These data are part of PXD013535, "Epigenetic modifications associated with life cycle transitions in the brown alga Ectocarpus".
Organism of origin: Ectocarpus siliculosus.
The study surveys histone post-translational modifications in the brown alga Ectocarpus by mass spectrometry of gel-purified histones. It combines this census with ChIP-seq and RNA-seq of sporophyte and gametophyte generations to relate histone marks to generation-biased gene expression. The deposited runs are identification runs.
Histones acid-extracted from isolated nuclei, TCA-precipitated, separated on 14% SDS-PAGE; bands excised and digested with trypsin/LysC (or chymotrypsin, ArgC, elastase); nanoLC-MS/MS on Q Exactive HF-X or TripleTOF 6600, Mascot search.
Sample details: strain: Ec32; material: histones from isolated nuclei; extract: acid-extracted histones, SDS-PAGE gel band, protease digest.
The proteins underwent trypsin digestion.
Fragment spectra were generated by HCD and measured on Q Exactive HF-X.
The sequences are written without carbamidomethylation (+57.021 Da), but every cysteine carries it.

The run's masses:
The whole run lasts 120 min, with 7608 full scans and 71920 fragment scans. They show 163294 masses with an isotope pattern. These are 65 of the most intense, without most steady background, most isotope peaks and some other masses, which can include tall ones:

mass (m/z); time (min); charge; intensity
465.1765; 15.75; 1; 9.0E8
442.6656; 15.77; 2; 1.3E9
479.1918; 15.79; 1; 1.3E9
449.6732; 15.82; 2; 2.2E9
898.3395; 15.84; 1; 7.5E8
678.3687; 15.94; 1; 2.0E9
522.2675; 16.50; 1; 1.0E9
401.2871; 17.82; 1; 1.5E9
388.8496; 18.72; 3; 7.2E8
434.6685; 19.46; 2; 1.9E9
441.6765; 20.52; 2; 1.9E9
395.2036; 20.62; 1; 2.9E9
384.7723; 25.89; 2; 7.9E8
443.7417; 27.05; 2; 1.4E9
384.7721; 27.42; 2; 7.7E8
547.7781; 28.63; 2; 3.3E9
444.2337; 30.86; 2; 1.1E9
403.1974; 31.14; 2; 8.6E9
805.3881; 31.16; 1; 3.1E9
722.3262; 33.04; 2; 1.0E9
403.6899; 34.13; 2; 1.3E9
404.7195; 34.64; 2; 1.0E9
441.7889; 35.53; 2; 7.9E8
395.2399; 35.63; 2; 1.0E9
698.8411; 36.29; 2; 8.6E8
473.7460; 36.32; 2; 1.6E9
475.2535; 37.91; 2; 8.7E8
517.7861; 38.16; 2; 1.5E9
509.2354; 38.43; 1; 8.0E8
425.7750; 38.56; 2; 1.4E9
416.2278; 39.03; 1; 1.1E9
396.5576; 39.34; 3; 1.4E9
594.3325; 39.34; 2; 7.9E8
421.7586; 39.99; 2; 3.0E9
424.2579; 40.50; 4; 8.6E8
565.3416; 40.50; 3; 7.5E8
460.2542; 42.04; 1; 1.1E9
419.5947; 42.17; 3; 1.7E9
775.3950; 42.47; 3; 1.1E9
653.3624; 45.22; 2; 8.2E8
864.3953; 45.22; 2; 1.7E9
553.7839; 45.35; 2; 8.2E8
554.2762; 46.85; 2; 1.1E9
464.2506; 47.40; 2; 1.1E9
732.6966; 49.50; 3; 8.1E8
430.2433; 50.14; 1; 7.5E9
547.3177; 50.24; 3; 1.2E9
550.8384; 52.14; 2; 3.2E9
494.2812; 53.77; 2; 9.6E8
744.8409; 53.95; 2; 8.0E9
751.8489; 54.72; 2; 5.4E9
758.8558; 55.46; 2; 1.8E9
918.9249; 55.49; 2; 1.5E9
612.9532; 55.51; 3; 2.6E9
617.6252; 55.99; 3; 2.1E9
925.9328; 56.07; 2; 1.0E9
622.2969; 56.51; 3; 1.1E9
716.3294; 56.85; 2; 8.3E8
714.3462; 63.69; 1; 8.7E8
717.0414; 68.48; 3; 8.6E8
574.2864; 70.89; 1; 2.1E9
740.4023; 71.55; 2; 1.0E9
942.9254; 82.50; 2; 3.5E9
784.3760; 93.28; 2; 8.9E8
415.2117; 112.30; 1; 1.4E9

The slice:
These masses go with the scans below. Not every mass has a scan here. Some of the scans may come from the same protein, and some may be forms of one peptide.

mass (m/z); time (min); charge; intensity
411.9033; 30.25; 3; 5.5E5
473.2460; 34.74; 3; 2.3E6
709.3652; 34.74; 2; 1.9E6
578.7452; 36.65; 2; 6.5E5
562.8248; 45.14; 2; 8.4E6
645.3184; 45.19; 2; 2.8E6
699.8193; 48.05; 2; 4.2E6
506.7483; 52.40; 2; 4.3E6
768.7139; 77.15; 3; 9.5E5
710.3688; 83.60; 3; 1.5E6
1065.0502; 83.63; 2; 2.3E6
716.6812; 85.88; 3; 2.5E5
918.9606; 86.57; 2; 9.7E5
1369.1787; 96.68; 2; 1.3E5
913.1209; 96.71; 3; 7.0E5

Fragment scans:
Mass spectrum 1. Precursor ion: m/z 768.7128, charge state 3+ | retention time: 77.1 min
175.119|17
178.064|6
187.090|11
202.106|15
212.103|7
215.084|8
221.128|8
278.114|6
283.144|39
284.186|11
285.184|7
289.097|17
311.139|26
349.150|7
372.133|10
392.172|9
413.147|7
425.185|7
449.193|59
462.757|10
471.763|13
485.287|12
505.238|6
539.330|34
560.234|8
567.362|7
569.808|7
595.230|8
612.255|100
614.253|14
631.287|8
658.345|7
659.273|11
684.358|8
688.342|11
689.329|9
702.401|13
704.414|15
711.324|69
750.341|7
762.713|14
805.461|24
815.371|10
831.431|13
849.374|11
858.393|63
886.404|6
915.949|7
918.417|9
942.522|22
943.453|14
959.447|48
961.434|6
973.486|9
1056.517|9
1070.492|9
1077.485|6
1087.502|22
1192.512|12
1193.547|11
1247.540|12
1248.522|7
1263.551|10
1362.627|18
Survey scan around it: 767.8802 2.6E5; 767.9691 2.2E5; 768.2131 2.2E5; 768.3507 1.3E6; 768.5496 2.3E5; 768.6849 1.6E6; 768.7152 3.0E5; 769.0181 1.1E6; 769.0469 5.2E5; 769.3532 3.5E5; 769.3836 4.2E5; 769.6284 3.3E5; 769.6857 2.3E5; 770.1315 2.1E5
What each peak is: 175.12 = y1, 704.41 = y6, 805.46 = y7, 942.52 = y8, 471.76 = y8 2+, 849.37 = b7, 1077.49 = b9, 1192.51 = b10, 1263.55 = b11, 1362.63 = b12, 750.34 = b13 2+, 462.76 = y8-H2O 2+, 631.29 = b5-H2O, 1056.52 = b19-H2O 2+, 762.71 = prec-H2O 3+
ID: RFSEEAELDDAVHTALLTMR [0.90]
Protein: Proteasome alpha-type subunits domain-containing protein (Esi_0363_0007, D7FZD1)

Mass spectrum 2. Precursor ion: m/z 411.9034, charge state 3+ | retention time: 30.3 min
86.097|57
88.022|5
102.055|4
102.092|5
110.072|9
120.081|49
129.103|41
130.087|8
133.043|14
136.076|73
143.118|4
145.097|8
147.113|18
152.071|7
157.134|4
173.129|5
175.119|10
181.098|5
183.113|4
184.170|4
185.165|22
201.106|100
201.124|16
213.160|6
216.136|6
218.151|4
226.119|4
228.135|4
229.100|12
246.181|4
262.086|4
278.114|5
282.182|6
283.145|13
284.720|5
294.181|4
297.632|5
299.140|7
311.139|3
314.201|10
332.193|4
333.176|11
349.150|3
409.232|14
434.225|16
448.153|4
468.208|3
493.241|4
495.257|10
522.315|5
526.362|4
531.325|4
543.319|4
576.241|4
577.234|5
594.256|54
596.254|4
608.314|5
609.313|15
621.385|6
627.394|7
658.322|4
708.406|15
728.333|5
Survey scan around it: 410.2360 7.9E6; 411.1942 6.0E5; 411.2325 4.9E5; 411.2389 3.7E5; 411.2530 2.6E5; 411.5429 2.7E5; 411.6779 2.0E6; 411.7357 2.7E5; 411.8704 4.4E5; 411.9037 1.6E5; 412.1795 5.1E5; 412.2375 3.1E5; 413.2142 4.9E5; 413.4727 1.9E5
What each peak is: 147.11 = y1, 218.15 = y2, 332.19 = y3, 216.14 = y4 2+, 129.10 = y1-H2O, 130.09 = y1-NH3, 201.12 = y2-NH3, 226.12 = b3-H2O, 145.10 = a2, 86.10 = immonium L/I, 120.08 = immonium F
ID: ATAIGKNFVNAK [0.45] / anything else [0.55]
Protein: Proteasome alpha-type subunits domain-containing protein (Esi_0363_0007, D7FZD1), if the peptide is right

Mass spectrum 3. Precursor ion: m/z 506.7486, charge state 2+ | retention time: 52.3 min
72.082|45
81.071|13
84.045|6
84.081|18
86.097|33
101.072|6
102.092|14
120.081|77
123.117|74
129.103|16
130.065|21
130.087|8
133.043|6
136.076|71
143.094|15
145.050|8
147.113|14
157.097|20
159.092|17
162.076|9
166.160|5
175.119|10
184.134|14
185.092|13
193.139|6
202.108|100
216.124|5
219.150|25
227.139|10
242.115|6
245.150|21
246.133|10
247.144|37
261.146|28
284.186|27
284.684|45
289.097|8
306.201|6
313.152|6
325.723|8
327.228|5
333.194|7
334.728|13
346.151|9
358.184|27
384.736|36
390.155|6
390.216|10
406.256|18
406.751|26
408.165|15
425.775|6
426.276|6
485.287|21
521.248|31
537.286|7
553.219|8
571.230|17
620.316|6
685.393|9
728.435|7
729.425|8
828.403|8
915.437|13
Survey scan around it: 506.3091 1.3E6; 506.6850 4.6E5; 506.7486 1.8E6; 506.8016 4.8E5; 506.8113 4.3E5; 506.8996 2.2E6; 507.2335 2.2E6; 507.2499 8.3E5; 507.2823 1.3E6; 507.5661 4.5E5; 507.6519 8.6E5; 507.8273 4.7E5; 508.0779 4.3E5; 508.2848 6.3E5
What each peak is: 147.11 = y1, 333.19 = y2, 390.22 = y3, 537.29 = y4, 828.40 = y7, 915.44 = y8, 185.09 = b2, 242.12 = b3, 313.15 = b4, 129.10 = y1-H2O, 130.09 = y1-NH3, 157.10 = a2, 84.08 = immonium K-NH3, 120.08 = immonium F, 136.08 = immonium Y, 159.09 = immonium W
ID: PSGAYFGWK [0.98]
Protein: Proteasome alpha-type subunits domain-containing protein (Esi_0363_0007, D7FZD1)

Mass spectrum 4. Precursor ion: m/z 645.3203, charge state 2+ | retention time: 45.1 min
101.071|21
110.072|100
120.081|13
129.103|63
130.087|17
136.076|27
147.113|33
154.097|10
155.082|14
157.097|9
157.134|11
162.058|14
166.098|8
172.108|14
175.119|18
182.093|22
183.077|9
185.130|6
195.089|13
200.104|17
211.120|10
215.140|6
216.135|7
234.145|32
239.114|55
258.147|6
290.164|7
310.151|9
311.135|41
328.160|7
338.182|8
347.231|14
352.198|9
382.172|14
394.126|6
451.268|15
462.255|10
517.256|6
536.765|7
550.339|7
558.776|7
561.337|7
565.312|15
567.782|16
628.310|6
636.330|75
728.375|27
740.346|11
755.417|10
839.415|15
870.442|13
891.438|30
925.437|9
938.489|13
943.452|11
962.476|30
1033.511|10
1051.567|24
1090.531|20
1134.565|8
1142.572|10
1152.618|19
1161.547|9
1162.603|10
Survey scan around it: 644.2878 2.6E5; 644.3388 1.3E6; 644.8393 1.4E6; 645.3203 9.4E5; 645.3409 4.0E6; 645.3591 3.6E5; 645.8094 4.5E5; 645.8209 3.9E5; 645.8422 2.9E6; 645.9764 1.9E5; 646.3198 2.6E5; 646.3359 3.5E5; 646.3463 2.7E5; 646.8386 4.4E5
What each peak is: 175.12 = y1, 338.18 = y2, 451.27 = y3, 565.31 = y4, 728.38 = y5, 891.44 = y6, 962.48 = y7, 1090.53 = y8, 200.10 = b2, 328.16 = b3, 182.09 = b2-H2O, 183.08 = b2-NH3, 310.15 = b3-H2O, 311.14 = b3-NH3, 382.17 = b4-NH3, 101.07 = a1, 172.11 = a2, 136.08 = immonium Y
ID: QAQAYYNIYR [0.99]
Protein: Proteasome alpha-type subunits domain-containing protein (Esi_0363_0007, D7FZD1)
Likely interfering peptide: HTLVVYDDLSK, charge 2, m/z 645.34; its peaks: 147.11 = y1, 234.15 = y2, 239.11 = b2, 347.23 = y3, 352.20 = b3, 462.26 = y4, 550.34 = b5, 740.35 = y6, 839.42 = y7, 938.49 = y8, 943.45 = b8, 1051.57 = y9, 1152.62 = y10

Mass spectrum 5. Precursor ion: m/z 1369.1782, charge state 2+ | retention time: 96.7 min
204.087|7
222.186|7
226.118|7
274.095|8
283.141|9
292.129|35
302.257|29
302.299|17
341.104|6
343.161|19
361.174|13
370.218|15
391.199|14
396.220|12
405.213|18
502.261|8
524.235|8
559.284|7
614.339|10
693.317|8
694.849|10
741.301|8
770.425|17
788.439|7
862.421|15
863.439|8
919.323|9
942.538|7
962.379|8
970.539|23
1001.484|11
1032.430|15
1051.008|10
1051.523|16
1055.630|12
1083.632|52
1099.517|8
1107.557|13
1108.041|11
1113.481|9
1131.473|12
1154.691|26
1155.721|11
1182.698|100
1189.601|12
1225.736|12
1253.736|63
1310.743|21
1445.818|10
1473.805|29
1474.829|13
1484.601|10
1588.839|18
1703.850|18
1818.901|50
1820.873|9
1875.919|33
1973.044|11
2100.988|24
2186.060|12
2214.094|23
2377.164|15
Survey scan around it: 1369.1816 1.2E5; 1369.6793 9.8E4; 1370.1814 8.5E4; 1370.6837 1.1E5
What each peak is: 361.17 = y3, 524.24 = y4, 862.42 = y7, 1484.60 = y13, 370.22 = b4, 614.34 = b6, 770.43 = b8, 970.54 = b10, 1083.63 = b11, 1182.70 = b12, 1253.74 = b13, 1310.74 = b14, 1473.81 = b15, 1588.84 = b16, 1703.85 = b17, 1818.90 = b18, 1875.92 = b19, 2100.99 = b21, 1051.01 = b21 2+, 2214.09 = b22, 1107.56 = b22 2+, 2377.16 = b23, 343.16 = y3-H2O, 1131.47 = y10-H2O, 1055.63 = a11, 1154.69 = a12, 1225.74 = a13, 1445.82 = a15, 226.12 = int. PQ, 283.14 = int. GPQ, 292.13 = int. YQ, 396.22 = int. GPQL, 405.21 = int. QLY, 502.26 = int. PQLY
ID: GGVRPFGVSLLVAGYDDDGPQLYQVD [0.99]
Protein: Proteasome alpha-type subunits domain-containing protein (Esi_0363_0007, D7FZD1)

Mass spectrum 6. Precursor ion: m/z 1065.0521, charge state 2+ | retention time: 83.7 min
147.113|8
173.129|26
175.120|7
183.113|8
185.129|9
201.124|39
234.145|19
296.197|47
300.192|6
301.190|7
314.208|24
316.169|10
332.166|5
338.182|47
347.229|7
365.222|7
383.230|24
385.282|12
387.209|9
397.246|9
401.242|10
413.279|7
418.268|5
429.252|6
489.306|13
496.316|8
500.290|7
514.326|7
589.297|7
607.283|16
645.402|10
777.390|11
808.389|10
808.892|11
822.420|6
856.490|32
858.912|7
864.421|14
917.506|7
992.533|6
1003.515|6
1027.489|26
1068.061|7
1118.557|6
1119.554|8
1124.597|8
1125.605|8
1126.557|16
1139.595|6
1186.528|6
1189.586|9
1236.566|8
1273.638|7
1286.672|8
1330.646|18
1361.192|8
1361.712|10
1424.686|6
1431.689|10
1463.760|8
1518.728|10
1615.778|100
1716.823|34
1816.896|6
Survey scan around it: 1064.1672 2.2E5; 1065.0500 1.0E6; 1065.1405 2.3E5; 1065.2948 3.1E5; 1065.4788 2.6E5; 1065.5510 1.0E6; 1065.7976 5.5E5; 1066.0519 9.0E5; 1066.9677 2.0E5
What each peak is: 175.12 = y1, 338.18 = y2, 607.28 = y5, 777.39 = y7, 864.42 = y8, 1027.49 = y9, 1126.56 = y10, 1273.64 = y11, 1330.65 = y12, 1431.69 = y13, 1518.73 = y14, 1615.78 = y15, 808.39 = y15 2+, 1716.82 = y16, 858.91 = y16 2+, 201.12 = b2, 314.21 = b3, 413.28 = b4, 514.33 = b5, 856.49 = b9, 183.11 = b2-H2O, 296.20 = b3-H2O, 496.32 = b5-H2O, 173.13 = a2, 385.28 = a4, 300.19 = int. SLV, 401.24 = int. SLVT, 589.30 = int. PSTGFV, 808.89 = y15 2+ isotope
ID: ISLVTPSTGFVYSGLGPDYR [0.99]
Protein: Proteasome alpha-type subunits domain-containing protein (Esi_0363_0007, D7FZD1)

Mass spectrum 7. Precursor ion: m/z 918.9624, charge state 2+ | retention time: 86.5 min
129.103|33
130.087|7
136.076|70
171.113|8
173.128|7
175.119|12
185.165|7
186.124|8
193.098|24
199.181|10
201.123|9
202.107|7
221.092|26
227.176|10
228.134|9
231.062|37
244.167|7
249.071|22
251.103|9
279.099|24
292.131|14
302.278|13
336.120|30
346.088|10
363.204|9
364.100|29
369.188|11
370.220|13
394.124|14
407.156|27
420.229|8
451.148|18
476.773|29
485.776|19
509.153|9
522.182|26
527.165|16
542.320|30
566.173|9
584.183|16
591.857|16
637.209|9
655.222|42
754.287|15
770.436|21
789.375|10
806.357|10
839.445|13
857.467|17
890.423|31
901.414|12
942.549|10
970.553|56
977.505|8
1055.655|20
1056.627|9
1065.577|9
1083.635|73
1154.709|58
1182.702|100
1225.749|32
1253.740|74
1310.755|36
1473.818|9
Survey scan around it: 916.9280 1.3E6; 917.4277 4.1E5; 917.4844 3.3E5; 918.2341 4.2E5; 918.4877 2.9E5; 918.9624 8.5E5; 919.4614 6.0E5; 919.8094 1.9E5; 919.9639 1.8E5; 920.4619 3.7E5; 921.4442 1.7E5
Against scan 5, the neutral mass is about 900.43 Da lighter. Shared peaks include that scan's b4, b8, b10, b11, b12, b13, b14 and b15. Moved by the same mass: that scan's y13 to 584.18 (y5 here).
What each peak is: 249.07 = y2, 364.10 = y3, 527.17 = y4, 584.18 = y5, 655.22 = y6, 754.29 = y7, 370.22 = b4, 770.44 = b8, 857.47 = b9, 970.55 = b10, 485.78 = b10 2+, 1083.64 = b11, 542.32 = b11 2+, 1182.70 = b12, 591.86 = b12 2+, 1253.74 = b13, 1310.76 = b14, 1473.82 = b15, 231.06 = y2-H2O, 346.09 = y3-H2O, 509.15 = y4-H2O, 566.17 = y5-H2O, 637.21 = y6-H2O, 839.45 = b9-H2O, 420.23 = b9-H2O 2+, 476.77 = b10-H2O 2+, 186.12 = a3, 942.55 = a10, 1154.71 = a12, 1225.75 = a13, 171.11 = int. VA, 173.13 = int. SL-CO, 193.10 = int. GY-CO, 199.18 = int. LL-CO, 201.12 = int. SL, 221.09 = int. GY, 227.18 = int. LL, 228.13 = int. VAG, 251.10 = int. YD-CO, 279.10 = int. YD, 292.13 = int. AGY, 336.12 = int. GYD, 394.12 = int. YDD, 407.16 = int. AGYD, 451.15 = int. GYDD, 136.08 = immonium Y
ID: GGVRPFGVSLLVAGYDDD [0.99]
Protein: Proteasome alpha-type subunits domain-containing protein (Esi_0363_0007, D7FZD1)

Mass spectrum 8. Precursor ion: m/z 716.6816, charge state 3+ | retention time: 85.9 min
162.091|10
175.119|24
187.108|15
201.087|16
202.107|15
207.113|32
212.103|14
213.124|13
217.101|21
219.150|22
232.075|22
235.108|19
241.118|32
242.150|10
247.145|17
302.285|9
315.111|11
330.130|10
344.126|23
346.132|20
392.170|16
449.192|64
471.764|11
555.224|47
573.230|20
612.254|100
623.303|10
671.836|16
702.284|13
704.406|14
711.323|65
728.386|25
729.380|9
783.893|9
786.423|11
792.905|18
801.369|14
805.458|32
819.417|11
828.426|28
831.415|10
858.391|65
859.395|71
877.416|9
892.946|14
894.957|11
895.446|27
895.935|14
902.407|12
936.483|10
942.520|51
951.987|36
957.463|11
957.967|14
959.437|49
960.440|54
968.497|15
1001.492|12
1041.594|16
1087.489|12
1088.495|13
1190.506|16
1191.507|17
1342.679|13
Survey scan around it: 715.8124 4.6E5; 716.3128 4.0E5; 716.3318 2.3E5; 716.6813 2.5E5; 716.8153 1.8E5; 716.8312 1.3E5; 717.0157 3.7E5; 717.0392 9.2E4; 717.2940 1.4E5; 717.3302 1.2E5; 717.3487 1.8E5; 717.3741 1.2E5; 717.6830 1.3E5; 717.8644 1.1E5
Compared with scan 1, the neutral mass is about 156.09 Da lighter. The peaks in common include scan 1's y1, y6, y7, y8 and y8 2+.
What each peak is: 175.12 = y1, 704.41 = y6, 805.46 = y7, 942.52 = y8, 471.76 = y8 2+, 1041.59 = y9, 1342.68 = y12, 671.84 = y12 2+, 728.39 = y13 2+, 792.91 = y14 2+, 828.43 = y15 2+, 892.95 = y16 2+, 957.46 = y17 2+, 235.11 = b2, 783.89 = y14-H2O 2+, 819.42 = y15-H2O 2+, 217.10 = b2-H2O, 207.11 = a2, 330.13 = int. EEA, 957.97 = y17 2+ isotope
ID: FSEEAELDDAVHTALLTMR [0.99]
Protein: Proteasome alpha-type subunits domain-containing protein (Esi_0363_0007, D7FZD1)

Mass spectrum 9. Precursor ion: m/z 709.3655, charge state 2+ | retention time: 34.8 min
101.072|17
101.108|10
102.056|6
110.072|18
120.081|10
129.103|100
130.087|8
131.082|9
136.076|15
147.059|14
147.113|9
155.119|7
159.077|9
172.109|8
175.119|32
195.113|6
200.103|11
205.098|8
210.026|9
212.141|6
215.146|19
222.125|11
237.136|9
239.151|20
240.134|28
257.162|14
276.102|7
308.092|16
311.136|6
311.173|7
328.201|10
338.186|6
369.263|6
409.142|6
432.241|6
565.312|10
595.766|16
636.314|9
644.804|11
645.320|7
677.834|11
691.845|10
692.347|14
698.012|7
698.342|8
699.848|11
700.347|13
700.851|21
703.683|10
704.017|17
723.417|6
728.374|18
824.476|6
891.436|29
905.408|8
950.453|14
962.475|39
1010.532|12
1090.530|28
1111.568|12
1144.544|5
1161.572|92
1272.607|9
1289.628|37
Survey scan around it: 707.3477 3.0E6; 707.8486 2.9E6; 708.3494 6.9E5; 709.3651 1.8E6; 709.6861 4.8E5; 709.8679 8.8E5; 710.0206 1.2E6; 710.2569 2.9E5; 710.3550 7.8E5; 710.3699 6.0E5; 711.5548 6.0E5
Compared with scan 4, the neutral mass is about 128.09 Da heavier. Shared peaks include scan 4's y1, y2, y4, y5, y6, y7 and y8. Moved by the same mass: scan 4's b2 to 328.20 (b3 here).
What each peak is: 175.12 = y1, 338.19 = y2, 565.31 = y4, 728.37 = y5, 891.44 = y6, 962.48 = y7, 1090.53 = y8, 1161.57 = y9, 1289.63 = y10, 645.32 = y10 2+, 257.16 = b2, 328.20 = b3, 1144.54 = y9-NH3, 1272.61 = y10-NH3, 239.15 = b2-H2O, 240.13 = b2-NH3, 311.17 = b3-NH3, 101.11 = a1, 700.85 = prec-NH3 2+, 172.11 = int. QA-CO, 200.10 = int. QA, 101.07 = immonium Q, 136.08 = immonium Y
ID: KQAQAYYNIYR [0.99]
Protein: Proteasome alpha-type subunits domain-containing protein (Esi_0363_0007, D7FZD1)

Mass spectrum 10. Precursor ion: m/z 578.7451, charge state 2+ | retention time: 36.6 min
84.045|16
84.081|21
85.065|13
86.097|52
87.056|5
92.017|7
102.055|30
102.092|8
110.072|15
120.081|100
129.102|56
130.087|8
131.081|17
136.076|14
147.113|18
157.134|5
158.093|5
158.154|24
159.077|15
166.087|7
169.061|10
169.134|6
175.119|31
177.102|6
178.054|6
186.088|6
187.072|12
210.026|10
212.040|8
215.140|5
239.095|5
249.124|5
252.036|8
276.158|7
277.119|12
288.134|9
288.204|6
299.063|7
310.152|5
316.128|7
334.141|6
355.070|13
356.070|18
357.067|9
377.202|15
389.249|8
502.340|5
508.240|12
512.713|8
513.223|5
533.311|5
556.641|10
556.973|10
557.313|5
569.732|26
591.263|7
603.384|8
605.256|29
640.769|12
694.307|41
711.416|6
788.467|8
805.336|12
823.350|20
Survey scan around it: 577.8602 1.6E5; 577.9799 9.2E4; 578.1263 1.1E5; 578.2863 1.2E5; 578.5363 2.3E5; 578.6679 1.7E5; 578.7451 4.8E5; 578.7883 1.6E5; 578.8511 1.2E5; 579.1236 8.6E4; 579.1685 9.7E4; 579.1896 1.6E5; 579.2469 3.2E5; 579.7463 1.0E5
What each peak is: 147.11 = y1, 276.16 = y2, 377.20 = y3, 508.24 = y4, 694.31 = y6, 823.35 = y7, 187.07 = b2, 334.14 = b3, 129.10 = y1-H2O, 130.09 = y1-NH3, 805.34 = y7-H2O, 169.06 = b2-H2O, 316.13 = b3-H2O, 102.06 = a1, 159.08 = a2, 569.73 = prec-H2O 2+, 84.05 = immonium E-H2O, 84.08 = immonium K-NH3, 120.08 = immonium F
ID: EGFEGEMTEK [0.99]
Protein: Proteasome alpha-type subunits domain-containing protein (Esi_0363_0007, D7FZD1)

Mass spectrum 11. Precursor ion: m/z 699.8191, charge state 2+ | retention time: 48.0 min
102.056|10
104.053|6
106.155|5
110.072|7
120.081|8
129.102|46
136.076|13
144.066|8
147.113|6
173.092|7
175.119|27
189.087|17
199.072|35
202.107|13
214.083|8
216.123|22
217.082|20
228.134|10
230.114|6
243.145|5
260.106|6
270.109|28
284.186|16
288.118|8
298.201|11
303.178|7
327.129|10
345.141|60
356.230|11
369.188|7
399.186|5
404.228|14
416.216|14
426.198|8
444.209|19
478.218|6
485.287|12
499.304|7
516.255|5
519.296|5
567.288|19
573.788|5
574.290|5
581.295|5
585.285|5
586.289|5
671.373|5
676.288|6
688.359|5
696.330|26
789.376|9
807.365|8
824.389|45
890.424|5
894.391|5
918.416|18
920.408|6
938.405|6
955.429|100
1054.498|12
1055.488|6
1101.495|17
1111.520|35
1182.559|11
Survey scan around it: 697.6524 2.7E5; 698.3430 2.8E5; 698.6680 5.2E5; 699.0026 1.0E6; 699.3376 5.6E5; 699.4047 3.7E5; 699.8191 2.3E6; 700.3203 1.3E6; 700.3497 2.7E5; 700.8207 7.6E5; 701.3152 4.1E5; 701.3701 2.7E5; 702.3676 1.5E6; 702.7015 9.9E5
What each peak is: 175.12 = y1, 303.18 = y2, 404.23 = y3, 567.29 = y4, 696.33 = y5, 824.39 = y6, 955.43 = y7, 478.22 = y7 2+, 1054.50 = y8, 1111.52 = y9, 1182.56 = y10, 217.08 = b2, 288.12 = b3, 345.14 = b4, 444.21 = b5, 807.37 = y6-NH3, 938.41 = y7-NH3, 199.07 = b2-H2O, 270.11 = b3-H2O, 327.13 = b4-H2O, 426.20 = b5-H2O, 189.09 = a2, 416.22 = a5, 173.09 = int. TA, 228.13 = int. AGV, 230.11 = int. TQ, 260.11 = int. MQ, 102.06 = immonium E, 104.05 = immonium M, 136.08 = immonium Y
ID: DTAGVMQEYTQR [0.99]
Protein: Proteasome alpha-type subunits domain-containing protein (Esi_0363_0007, D7FZD1)

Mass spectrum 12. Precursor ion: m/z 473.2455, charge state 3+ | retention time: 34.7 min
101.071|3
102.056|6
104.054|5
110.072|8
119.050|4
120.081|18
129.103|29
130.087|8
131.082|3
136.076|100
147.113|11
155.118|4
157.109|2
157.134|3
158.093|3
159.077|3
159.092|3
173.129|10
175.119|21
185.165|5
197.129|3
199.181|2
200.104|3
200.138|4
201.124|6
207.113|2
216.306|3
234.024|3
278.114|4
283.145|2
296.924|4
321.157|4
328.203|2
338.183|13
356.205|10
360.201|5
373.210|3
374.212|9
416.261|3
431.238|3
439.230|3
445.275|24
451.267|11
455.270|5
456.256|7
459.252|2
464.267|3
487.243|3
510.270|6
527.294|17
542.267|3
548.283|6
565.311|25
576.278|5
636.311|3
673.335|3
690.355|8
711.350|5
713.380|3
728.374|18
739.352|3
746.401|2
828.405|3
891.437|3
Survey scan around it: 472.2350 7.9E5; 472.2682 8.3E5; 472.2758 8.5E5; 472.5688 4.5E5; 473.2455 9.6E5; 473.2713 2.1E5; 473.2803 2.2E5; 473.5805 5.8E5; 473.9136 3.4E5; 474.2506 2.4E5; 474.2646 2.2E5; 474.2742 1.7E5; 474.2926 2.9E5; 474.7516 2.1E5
The same neutral mass as scan 9, at another charge and at about the same time. The peaks in common include scan 9's b3, y1, y2, y4, y5 and y6.
What each peak is: 175.12 = y1, 338.18 = y2, 451.27 = y3, 565.31 = y4, 728.37 = y5, 891.44 = y6, 328.20 = b3, 456.26 = b4, 527.29 = b5, 690.36 = b6, 157.11 = y1-H2O, 158.09 = y1-NH3, 321.16 = y2-NH3, 548.28 = y4-NH3, 711.35 = y5-NH3, 120.08 = b2-H2O 2+, 439.23 = b4-NH3, 510.27 = b5-NH3, 673.34 = b6-NH3, 200.10 = int. QA, 278.11 = int. YN, 101.07 = immonium Q, 136.08 = immonium Y
ID: KQAQAYYNIYR [0.99]
Protein: Proteasome alpha-type subunits domain-containing protein (Esi_0363_0007, D7FZD1)

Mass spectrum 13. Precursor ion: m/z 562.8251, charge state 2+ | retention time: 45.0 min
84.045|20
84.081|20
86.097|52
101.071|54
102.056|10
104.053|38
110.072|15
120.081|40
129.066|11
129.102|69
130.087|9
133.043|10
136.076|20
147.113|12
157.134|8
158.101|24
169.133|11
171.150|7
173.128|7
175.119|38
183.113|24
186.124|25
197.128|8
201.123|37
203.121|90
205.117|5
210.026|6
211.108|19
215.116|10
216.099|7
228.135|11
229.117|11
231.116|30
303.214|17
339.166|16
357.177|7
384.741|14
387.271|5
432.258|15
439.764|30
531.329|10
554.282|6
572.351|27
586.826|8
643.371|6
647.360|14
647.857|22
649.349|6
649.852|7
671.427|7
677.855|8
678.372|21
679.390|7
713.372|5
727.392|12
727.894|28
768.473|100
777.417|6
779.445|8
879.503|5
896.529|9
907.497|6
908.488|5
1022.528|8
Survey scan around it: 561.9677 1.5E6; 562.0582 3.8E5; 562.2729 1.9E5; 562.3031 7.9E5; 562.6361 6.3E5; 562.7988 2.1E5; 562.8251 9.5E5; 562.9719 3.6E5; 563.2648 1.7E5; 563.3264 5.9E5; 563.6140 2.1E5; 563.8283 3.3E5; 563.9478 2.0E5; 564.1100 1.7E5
What each peak is: 175.12 = y1, 387.27 = y3, 572.35 = y5, 768.47 = y7, 384.74 = y7 2+, 896.53 = y8, 229.12 = b2, 357.18 = b3, 879.50 = y8-NH3, 211.11 = b2-H2O, 339.17 = b3-H2O, 102.06 = a1, 201.12 = a2, 84.05 = immonium E-H2O, 86.10 = immonium L/I, 101.07 = immonium Q
ID: EVQPVGQLVR [0.99]
Protein: Proteasome alpha-type subunits domain-containing protein (Esi_0363_0007, D7FZD1)

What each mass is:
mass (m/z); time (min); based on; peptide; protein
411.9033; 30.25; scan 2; ATAIGKNFVNAK (only a guess); Proteasome alpha-type subunits domain-containing protein (D7FZD1), if the peptide is right
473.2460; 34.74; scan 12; KQAQAYYNIYR; Proteasome alpha-type subunits domain-containing protein (D7FZD1)
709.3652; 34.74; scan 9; KQAQAYYNIYR; Proteasome alpha-type subunits domain-containing protein (D7FZD1)
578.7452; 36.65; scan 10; EGFEGEMTEK; Proteasome alpha-type subunits domain-containing protein (D7FZD1)
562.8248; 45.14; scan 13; EVQPVGQLVR; Proteasome alpha-type subunits domain-containing protein (D7FZD1)
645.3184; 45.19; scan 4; QAQAYYNIYR; Proteasome alpha-type subunits domain-containing protein (D7FZD1)
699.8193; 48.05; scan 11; DTAGVMQEYTQR; Proteasome alpha-type subunits domain-containing protein (D7FZD1)
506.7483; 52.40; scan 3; PSGAYFGWK; Proteasome alpha-type subunits domain-containing protein (D7FZD1)
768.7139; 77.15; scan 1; RFSEEAELDDAVHTALLTMR; Proteasome alpha-type subunits domain-containing protein (D7FZD1)
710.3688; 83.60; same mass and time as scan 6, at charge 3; ISLVTPSTGFVYSGLGPDYR; Proteasome alpha-type subunits domain-containing protein (D7FZD1)
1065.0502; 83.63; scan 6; ISLVTPSTGFVYSGLGPDYR; Proteasome alpha-type subunits domain-containing protein (D7FZD1)
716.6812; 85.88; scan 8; FSEEAELDDAVHTALLTMR; Proteasome alpha-type subunits domain-containing protein (D7FZD1)
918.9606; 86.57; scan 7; GGVRPFGVSLLVAGYDDD; Proteasome alpha-type subunits domain-containing protein (D7FZD1)
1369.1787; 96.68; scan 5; GGVRPFGVSLLVAGYDDDGPQLYQVD; Proteasome alpha-type subunits domain-containing protein (D7FZD1)
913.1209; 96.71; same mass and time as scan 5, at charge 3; GGVRPFGVSLLVAGYDDDGPQLYQVD; Proteasome alpha-type subunits domain-containing protein (D7FZD1)

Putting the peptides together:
- Scans 1, 3, 4, 5, 6, 7, 8, 9, 10, 11, 12 and 13: 11 peptides of Proteasome alpha-type subunits domain-containing protein (Esi_0363_0007, D7FZD1). These scans cover residues 65-84, 92-159 and 177-206 of its 229 residues. Scan 2 may belong here too.